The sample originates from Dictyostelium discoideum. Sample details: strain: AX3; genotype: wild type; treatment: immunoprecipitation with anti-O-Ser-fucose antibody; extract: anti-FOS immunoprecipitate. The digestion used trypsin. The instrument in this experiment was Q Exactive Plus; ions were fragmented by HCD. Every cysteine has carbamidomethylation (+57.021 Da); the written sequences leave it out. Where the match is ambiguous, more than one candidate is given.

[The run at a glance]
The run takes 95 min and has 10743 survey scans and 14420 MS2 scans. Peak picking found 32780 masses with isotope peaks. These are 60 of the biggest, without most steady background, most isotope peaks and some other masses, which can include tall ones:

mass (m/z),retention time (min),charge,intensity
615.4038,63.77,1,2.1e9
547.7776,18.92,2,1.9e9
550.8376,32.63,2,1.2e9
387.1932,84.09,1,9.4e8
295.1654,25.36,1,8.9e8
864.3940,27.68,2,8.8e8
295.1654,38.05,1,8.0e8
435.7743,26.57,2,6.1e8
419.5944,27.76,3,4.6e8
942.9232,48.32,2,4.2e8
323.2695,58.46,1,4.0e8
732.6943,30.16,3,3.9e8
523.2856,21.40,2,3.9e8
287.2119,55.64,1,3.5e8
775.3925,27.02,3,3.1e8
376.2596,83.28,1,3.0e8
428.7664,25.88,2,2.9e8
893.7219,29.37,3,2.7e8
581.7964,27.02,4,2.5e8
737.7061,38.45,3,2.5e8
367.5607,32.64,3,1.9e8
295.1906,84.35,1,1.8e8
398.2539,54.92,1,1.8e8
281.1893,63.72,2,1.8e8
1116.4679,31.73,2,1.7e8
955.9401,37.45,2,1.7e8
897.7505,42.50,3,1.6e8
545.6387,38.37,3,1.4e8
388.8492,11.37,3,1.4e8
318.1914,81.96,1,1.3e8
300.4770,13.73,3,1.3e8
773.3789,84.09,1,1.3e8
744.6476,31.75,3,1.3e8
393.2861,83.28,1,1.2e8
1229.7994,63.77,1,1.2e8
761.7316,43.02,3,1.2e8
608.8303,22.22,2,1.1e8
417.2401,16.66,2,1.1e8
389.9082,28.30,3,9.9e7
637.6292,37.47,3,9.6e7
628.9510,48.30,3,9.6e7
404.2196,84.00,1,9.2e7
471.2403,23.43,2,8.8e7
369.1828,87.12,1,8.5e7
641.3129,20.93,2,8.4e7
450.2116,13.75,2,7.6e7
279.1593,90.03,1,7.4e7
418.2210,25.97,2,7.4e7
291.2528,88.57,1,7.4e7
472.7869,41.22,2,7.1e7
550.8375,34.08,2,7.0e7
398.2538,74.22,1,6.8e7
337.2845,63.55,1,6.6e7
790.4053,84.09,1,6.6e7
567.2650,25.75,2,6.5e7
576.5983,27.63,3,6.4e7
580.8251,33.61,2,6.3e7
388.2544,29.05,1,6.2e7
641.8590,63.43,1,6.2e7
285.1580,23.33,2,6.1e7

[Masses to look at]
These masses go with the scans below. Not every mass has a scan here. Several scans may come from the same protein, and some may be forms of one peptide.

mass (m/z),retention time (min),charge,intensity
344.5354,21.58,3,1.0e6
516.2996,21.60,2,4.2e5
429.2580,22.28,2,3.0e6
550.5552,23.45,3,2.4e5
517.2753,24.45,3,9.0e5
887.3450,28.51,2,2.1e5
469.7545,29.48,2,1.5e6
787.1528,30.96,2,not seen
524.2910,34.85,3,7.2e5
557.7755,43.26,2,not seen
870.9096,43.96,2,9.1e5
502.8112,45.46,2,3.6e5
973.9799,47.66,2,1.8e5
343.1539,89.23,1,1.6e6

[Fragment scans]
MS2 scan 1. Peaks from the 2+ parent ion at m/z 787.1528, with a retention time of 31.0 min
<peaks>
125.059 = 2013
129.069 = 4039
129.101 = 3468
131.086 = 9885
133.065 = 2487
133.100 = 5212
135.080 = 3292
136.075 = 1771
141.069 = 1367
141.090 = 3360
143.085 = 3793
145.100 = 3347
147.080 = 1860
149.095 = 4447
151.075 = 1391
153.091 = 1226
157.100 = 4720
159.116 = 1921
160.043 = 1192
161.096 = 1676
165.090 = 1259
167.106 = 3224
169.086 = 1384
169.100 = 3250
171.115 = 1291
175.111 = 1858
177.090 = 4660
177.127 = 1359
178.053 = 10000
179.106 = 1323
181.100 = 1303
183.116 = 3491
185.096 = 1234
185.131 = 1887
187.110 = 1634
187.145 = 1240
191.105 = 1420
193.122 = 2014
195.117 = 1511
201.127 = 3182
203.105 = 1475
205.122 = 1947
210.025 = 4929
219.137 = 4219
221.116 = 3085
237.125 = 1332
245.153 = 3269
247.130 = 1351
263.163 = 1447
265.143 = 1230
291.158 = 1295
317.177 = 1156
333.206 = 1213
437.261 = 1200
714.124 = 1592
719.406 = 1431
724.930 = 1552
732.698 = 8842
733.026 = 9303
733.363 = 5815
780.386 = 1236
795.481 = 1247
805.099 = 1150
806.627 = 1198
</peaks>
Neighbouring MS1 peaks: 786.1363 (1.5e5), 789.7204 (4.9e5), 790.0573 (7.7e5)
Peak identities: -
Hits: not identified

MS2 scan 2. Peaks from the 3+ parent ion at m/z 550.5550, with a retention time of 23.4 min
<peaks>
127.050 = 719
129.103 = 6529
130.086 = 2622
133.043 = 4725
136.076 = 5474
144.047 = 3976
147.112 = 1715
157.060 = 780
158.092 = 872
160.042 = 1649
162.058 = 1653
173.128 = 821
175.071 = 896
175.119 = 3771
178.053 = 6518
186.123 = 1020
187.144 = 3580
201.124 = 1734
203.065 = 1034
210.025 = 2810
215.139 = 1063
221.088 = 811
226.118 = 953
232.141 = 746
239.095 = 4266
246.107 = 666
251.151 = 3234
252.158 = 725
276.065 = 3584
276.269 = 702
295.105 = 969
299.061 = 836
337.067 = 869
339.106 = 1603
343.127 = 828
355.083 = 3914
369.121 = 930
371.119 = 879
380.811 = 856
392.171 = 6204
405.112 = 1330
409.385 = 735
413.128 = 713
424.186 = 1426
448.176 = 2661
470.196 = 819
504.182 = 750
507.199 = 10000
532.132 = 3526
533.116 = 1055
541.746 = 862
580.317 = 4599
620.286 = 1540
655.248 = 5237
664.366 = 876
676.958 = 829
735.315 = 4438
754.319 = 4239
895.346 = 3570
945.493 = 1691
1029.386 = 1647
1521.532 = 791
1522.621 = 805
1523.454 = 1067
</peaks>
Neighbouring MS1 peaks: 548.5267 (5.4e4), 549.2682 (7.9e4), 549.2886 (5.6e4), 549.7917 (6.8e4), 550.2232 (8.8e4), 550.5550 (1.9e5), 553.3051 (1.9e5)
Peak identities: 175.119 (y1+), 232.141 (y2+), 392.171 (y3+), 507.199 (y4+), 620.286 (y5+), 735.315 (y6+), 895.346 (y7+), 448.176 (y7++), 251.151 (b2+), 655.248 (b5+), 754.319 (b6+), 1029.386 (b8+), 158.092 (y1-NH3+), 405.112 (internal CDE), 413.128 (internal HCD), 133.043 (imm(C(cam)))
Hits:
1) IHCDEVCDLDCGR isolated at M+1 | almost certain

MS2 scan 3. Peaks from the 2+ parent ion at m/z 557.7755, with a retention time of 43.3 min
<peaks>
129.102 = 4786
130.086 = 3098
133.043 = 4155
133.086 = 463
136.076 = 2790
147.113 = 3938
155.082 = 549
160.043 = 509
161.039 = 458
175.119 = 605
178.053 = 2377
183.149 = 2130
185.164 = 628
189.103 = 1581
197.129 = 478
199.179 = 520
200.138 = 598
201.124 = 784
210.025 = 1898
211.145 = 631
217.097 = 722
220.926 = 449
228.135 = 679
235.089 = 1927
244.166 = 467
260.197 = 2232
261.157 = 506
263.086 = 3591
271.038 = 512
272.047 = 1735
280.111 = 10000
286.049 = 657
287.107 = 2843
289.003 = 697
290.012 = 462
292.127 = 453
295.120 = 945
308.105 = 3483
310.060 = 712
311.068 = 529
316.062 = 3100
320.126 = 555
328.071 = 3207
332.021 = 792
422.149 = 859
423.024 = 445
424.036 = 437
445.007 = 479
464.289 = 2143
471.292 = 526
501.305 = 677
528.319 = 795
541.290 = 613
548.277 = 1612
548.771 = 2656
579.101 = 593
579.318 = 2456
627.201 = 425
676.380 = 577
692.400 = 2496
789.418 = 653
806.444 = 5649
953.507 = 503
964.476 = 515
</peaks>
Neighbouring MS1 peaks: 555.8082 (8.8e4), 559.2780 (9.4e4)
Peak identities: 147.113 (y1+), 260.197 (y2+), 464.289 (y4+), 579.318 (y5+), 692.400 (y6+), 806.444 (y7+), 953.507 (y8+), 308.105 (b2+), 422.149 (b3+), 129.102 (y1-H2O+), 130.086 (y1-NH3+), 789.418 (y7-NH3+), 133.043 (a1+), 280.111 (a2+), 548.277 (prec-H2O++), 548.771 (prec-NH3++), 200.138 (internal NL-CO), 228.135 (internal NL), 320.126 (internal DGF)
Hits:
1) CFNLDGFIK isolated at M+1 | almost certain

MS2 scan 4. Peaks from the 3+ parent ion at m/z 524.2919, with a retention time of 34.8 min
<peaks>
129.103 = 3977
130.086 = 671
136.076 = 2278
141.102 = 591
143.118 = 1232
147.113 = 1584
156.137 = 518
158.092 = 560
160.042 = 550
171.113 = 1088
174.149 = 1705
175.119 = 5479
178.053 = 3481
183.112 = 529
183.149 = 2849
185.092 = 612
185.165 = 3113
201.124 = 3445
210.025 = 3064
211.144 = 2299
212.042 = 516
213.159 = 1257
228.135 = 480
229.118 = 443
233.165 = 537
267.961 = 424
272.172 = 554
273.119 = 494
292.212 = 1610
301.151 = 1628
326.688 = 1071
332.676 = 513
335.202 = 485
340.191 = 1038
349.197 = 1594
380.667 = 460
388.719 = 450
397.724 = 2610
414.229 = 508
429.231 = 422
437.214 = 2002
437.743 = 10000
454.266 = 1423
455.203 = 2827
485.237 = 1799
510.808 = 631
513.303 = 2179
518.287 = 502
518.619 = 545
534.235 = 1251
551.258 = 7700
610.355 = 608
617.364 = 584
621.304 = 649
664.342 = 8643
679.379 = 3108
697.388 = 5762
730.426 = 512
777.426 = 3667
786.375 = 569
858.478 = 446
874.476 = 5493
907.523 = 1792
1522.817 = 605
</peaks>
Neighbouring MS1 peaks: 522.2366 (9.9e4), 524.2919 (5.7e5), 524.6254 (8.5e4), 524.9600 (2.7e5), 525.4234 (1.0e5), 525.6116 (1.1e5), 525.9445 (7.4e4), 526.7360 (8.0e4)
Peak identities: 175.119 (y1+), 437.214 (y3+), 551.258 (y4+), 664.342 (y5+), 332.676 (y5++), 777.426 (y6+), 874.476 (y7+), 437.743 (y7++), 213.159 (b2+), 513.303 (b5+), 610.355 (b6+), 697.388 (b7+), 349.197 (b7++), 397.724 (b8++), 907.523 (b9+), 454.266 (b9++), 510.808 (b10++), 158.092 (y1-NH3+), 273.119 (y2-NH3+), 534.235 (y4-NH3+), 429.231 (y7-NH3++), 679.379 (b7-H2O+), 340.191 (b7-H2O++), 388.719 (b8-H2O++), 185.165 (a2+), 518.287 (prec-H2O+++), 518.619 (prec-NH3+++), 183.149 (internal PL-CO), 185.092 (internal PS), 211.144 (internal PL), 228.135 (internal LN), 301.151 (internal KGD)
Hits:
1) VIKGDPSPLLNFDR | almost certain

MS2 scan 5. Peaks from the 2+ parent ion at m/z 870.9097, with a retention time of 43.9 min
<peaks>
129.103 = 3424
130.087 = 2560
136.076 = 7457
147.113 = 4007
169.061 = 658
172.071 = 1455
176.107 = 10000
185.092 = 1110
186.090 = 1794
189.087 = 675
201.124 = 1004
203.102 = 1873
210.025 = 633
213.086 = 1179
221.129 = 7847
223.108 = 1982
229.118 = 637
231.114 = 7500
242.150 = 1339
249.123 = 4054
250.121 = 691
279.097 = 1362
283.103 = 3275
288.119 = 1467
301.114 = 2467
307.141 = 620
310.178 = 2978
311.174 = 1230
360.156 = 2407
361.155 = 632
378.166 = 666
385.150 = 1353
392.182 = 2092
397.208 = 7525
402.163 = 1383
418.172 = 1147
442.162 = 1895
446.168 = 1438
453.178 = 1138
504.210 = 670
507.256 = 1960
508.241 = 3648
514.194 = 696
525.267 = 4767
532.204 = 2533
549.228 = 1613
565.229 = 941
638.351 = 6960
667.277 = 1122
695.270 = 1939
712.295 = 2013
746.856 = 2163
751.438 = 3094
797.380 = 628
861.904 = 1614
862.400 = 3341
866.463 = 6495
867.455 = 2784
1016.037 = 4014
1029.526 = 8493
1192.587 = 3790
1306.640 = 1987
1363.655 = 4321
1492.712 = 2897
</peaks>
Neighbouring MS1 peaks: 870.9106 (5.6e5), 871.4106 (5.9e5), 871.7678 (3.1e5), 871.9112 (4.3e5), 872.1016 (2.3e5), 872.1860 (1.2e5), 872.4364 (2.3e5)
Peak identities: 147.113 (y1+), 310.178 (y2+), 397.208 (y3+), 525.267 (y4+), 638.351 (y5+), 751.438 (y6+), 866.463 (y7+), 1029.526 (y8+), 1192.587 (y9+), 1306.640 (y10+), 1363.655 (y11+), 746.856 (y12++), 797.380 (y13++), 249.123 (b2+), 378.166 (b3+), 549.228 (b5+), 712.295 (b6+), 129.103 (y1-H2O+), 130.087 (y1-NH3+), 507.256 (y4-H2O+), 508.241 (y4-NH3+), 231.114 (b2-H2O+), 360.156 (b3-H2O+), 532.204 (b5-NH3+), 695.270 (b6-NH3+), 221.129 (a2+), 861.904 (prec-H2O++), 862.400 (prec-NH3++), 172.071 (internal GN), 201.124 (internal DI-CO), 229.118 (internal DI), 242.150 (internal LQ), 279.097 (internal YD), 283.103 (internal EGN-H2O), 288.119 (internal TEG), 301.114 (internal EGN), 392.182 (internal YDI), 402.163 (internal TEGN), 442.162 (internal YYD), 136.076 (imm(Y))
Hits:
1) FTEGNYYDILQSYK | almost certain

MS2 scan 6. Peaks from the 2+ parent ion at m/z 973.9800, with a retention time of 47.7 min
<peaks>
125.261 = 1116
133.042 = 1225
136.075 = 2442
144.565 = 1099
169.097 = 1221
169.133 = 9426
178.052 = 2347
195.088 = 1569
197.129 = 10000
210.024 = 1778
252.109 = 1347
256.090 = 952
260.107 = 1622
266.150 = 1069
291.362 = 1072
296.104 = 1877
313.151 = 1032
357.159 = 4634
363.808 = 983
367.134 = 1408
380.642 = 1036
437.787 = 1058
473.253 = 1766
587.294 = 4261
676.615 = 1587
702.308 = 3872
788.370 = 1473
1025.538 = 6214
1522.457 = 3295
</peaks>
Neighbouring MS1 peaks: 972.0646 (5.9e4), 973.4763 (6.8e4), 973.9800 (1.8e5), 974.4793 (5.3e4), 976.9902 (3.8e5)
Peak identities: 473.253 (y4+), 587.294 (y6+), 702.308 (y7+), 1025.538 (y10+), 197.129 (b2+), 169.133 (a2+), 195.088 (internal GH), 252.109 (internal GGH), 260.107 (internal VC), 313.151 (internal TNP), 357.159 (internal PVC), 367.134 (internal DGGH), 133.042 (imm(C(cam))), 136.075 (imm(Y))
Hits:
1) VPVCYSTNPLLDGGHGFI isolated at M+1 | highly likely

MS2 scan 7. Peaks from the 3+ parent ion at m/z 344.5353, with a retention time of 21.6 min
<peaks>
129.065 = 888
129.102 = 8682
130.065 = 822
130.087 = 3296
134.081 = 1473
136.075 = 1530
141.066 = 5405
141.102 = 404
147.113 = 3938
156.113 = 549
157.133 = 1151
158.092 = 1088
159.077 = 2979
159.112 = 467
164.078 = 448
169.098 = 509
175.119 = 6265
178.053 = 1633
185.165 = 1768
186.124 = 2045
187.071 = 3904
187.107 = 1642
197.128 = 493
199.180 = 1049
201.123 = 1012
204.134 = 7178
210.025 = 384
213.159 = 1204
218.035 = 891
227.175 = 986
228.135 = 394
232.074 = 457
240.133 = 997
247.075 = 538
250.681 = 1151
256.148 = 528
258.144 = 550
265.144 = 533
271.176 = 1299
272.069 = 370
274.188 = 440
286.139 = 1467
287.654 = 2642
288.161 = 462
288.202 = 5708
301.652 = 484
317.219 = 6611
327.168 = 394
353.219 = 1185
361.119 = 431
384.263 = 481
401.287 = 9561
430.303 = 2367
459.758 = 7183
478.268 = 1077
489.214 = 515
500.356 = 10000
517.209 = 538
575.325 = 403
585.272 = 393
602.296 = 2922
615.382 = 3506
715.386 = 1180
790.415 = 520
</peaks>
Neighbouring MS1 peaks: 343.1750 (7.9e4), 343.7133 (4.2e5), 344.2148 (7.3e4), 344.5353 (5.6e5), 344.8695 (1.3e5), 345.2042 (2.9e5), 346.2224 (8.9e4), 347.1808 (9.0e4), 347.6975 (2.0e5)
Peak identities: 147.113 (y1+), 204.134 (y2+), 317.219 (y3+), 159.112 (y3++), 430.303 (y4+), 790.415 (y7+), 459.758 (y8++), 602.296 (b5+), 301.652 (b5++), 715.386 (b6+), 129.102 (y1-H2O+), 130.087 (y1-NH3+), 186.124 (y2-H2O+), 187.107 (y2-NH3+), 353.219 (b3-H2O+), 585.272 (b5-NH3+), 361.119 (internal ECA), 489.214 (internal KECA)
Hits:
1) IKECALLGK | almost certain

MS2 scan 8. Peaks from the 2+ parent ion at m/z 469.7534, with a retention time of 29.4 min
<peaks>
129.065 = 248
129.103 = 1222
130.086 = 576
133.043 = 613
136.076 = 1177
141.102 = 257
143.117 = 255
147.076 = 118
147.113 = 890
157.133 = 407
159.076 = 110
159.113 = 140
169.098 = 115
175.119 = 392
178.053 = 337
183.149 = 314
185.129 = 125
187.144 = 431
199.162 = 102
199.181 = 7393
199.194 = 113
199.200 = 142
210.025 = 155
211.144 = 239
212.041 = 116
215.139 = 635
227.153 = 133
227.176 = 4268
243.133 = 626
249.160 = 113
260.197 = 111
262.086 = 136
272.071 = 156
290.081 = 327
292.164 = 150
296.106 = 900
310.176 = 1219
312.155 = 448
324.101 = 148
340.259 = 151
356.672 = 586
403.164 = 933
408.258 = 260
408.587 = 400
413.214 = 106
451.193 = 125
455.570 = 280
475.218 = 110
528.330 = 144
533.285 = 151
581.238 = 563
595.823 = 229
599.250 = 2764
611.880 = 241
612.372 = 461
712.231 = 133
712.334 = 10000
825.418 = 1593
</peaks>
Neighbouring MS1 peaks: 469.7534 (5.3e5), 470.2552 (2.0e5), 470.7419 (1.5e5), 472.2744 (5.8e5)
Peak identities: 147.113 (y1+), 310.176 (y2+), 599.250 (y4+), 712.334 (y5+), 356.672 (y5++), 825.418 (y6+), 413.214 (y6++), 227.176 (b2+), 340.259 (b3+), 129.103 (y1-H2O+), 130.086 (y1-NH3+), 292.164 (y2-H2O+), 581.238 (y4-H2O+), 199.181 (a2+), 215.139 (internal IE-CO), 243.133 (internal IE), 262.086 (internal EC-CO), 272.071 (internal EC-H2O), 290.081 (internal EC), 296.106 (internal CY-CO), 324.101 (internal CY), 403.164 (internal IEC), 133.043 (imm(C(cam))), 136.076 (imm(Y))
Hits:
1) LLIECYK | more likely than not

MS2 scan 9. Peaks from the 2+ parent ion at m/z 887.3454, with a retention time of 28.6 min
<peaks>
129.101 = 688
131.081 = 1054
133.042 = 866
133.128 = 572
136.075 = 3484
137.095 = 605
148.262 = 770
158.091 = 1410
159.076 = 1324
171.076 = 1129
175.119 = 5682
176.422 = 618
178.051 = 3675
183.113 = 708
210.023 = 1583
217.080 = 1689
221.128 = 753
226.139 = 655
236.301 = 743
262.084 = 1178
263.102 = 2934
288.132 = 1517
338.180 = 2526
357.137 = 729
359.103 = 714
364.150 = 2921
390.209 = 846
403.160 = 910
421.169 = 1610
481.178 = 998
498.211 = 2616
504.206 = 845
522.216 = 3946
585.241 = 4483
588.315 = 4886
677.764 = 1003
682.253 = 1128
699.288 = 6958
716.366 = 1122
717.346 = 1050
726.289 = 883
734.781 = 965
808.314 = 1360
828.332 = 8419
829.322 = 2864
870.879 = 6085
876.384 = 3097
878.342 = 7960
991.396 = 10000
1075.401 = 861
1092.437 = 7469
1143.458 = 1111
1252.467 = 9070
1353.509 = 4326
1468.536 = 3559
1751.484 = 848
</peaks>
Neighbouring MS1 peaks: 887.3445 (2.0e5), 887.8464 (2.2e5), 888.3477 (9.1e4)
Peak identities: 175.119 (y1+), 338.180 (y2+), 498.211 (y3+), 585.241 (y4+), 699.288 (y5+), 828.332 (y6+), 991.396 (y7+), 1092.437 (y8+), 1252.467 (y9+), 1353.509 (y10+), 1468.536 (y11+), 734.781 (y11++), 808.314 (y12++), 159.076 (b2+), 421.169 (b4+), 522.216 (b5+), 682.253 (b6+), 1075.401 (b9+), 158.091 (y1-NH3+), 481.178 (y3-NH3+), 288.132 (b3-H2O+), 403.160 (b4-H2O+), 504.206 (b5-H2O+), 131.081 (a2+), 878.342 (prec-H2O++), 217.080 (internal DT), 262.084 (internal TC), 263.102 (internal FD), 364.150 (internal TFD), 133.042 (imm(C(cam))), 136.075 (imm(Y))
Hits:
1) GTFDTCTYENSCYR | almost certain

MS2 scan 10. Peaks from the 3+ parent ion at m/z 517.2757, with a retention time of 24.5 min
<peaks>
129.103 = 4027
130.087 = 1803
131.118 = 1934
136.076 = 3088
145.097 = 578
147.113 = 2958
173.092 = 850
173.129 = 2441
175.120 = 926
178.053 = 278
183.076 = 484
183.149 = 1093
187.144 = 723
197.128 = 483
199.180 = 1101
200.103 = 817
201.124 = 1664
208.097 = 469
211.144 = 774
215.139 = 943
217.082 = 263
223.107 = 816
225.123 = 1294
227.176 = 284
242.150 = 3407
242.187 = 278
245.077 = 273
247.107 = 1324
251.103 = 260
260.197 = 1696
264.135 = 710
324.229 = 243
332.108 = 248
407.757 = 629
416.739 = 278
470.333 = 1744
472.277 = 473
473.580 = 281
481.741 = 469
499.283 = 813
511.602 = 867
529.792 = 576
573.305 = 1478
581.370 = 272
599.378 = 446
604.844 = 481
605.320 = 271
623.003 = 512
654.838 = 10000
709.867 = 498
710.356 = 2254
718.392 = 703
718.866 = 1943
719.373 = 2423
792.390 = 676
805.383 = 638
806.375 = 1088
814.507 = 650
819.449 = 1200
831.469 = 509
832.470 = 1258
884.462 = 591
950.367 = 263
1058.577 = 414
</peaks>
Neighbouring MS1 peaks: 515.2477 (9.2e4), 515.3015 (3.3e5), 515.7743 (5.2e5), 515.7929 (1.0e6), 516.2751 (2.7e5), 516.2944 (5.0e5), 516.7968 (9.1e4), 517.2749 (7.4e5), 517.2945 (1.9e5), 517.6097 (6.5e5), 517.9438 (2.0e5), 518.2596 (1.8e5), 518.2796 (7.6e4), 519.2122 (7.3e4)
Peak identities: 147.113 (y1+), 260.197 (y2+), 187.144 (y3++), 470.333 (y4+), 599.378 (y5+), 814.507 (y7+), 407.757 (y7++), 472.277 (y8++), 1058.577 (y9+), 529.792 (y9++), 573.305 (y10++), 654.838 (y11++), 718.866 (y12++), 242.150 (b2+), 129.103 (y1-H2O+), 130.087 (y1-NH3+), 242.187 (y2-H2O+), 581.370 (y5-H2O+), 709.867 (y12-H2O++), 710.356 (y12-NH3++), 225.123 (b2-NH3+), 511.602 (prec-NH3+++), 183.149 (internal PI-CO), 199.180 (internal II-CO), 211.144 (internal PI), 217.082 (internal ES), 223.107 (internal YS-CO), 227.176 (internal II), 245.077 (internal DE), 251.103 (internal YS), 324.229 (internal PII), 332.108 (internal SDE), 136.076 (imm(Y)), 719.373 (y12++ isotope)
Hits:
1) IQYSDESKEPIIK | almost certain

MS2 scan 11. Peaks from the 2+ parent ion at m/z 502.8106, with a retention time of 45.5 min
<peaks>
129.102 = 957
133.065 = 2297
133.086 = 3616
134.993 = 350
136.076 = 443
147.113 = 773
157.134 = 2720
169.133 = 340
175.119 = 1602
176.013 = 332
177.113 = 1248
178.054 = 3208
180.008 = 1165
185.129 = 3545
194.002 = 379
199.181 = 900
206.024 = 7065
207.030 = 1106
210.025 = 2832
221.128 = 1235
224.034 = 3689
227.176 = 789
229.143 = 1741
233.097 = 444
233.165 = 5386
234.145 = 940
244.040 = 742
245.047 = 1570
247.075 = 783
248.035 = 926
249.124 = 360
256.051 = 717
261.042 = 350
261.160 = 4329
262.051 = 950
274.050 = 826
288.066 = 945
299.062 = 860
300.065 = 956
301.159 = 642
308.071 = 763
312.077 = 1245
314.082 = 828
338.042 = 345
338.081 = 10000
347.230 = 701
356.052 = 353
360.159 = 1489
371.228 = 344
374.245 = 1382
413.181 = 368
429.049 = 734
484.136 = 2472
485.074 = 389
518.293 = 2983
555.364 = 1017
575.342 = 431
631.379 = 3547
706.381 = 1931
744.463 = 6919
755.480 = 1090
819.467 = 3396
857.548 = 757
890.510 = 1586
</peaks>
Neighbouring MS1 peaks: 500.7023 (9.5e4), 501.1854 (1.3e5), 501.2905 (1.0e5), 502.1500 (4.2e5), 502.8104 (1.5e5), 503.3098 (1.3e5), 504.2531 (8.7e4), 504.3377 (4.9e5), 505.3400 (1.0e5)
Peak identities: 175.119 (y1+), 518.293 (y4+), 631.379 (y5+), 744.463 (y6+), 857.548 (y7+), 261.160 (b2+), 374.245 (b3+), 233.165 (a2+)
Hits:
1) FLLLTLER | highly likely
Probably mixed in: IAIMDILSK, 2+, precursor 502.30. Ions: 147.113 (y1+), 185.129 (b2+), 234.145 (y2+), 347.230 (y3+), 575.342 (y5+), 706.381 (y6+), 819.467 (y7+)

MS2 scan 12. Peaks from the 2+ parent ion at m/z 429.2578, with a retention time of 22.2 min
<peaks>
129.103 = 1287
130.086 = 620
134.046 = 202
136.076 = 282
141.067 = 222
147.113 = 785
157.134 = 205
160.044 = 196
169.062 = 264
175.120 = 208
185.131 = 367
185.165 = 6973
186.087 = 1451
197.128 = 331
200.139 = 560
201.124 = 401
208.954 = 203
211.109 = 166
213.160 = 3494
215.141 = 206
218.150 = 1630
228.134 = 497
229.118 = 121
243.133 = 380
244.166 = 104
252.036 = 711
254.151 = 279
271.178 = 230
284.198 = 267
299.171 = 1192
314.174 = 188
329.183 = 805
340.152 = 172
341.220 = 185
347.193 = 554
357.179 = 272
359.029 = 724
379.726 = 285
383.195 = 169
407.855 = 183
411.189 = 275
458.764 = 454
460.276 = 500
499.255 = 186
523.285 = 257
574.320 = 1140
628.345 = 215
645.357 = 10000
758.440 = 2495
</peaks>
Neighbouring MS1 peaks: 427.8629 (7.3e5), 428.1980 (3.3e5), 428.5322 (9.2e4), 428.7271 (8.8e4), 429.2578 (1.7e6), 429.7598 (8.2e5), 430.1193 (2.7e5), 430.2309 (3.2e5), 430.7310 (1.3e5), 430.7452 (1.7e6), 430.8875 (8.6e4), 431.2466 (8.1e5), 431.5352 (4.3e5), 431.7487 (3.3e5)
Peak identities: 147.113 (y1+), 218.150 (y2+), 347.193 (y3+), 460.276 (y4+), 574.320 (y5+), 645.357 (y6+), 758.440 (y7+), 379.726 (y7++), 213.160 (b2+), 284.198 (b3+), 129.103 (y1-H2O+), 130.086 (y1-NH3+), 200.139 (y2-H2O+), 201.124 (y2-NH3+), 329.183 (y3-H2O+), 314.174 (y6-H2O++), 185.165 (a2+), 157.134 (internal LA-CO), 185.131 (internal LA), 186.087 (internal AN), 215.141 (internal LE-CO), 228.134 (internal NL), 243.133 (internal LE), 299.171 (internal LAN), 357.179 (internal NLE)
Hits:
1) VLANLEAK | almost certain

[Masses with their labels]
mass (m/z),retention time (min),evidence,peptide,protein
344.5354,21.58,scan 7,IKECALLGK,pspD
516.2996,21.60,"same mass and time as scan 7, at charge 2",IKECALLGK,pspD
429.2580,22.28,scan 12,VLANLEAK,DDB_G0281815
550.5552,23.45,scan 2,IHCDEVCDLDCGR isolated at M+1,pspD
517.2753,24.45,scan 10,IQYSDESKEPIIK,DDB_G0281815
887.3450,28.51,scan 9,GTFDTCTYENSCYR,pspD
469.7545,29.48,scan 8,LLIECYK (uncertain),"DDB_G0281815, if the peptide is right"
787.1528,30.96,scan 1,unassigned,-
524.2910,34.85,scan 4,VIKGDPSPLLNFDR,DDB_G0281815
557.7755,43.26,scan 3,CFNLDGFIK isolated at M+1,pspD
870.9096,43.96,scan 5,FTEGNYYDILQSYK,DDB_G0281815
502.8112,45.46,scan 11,FLLLTLER,DDB_G0281815
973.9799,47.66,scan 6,VPVCYSTNPLLDGGHGFI isolated at M+1,pspD
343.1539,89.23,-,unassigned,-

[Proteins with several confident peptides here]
- Scans 2, 3, 6, 7 and 9: 5 peptides of Spore coat protein SP87 (pspD, P54643). These scans cover residues 58-71, 85-93, 107-115, 474-486 and 660-677 of its 677 residues.
- Scans 4, 5, 10, 11 and 12: 5 peptides of Golgi to ER traffic protein 4 homolog (DDB_G0281815, Q54TH4). These scans cover residues 5-26, 77-89 and 202-223 of its 309 residues. Scan 8 may belong here too.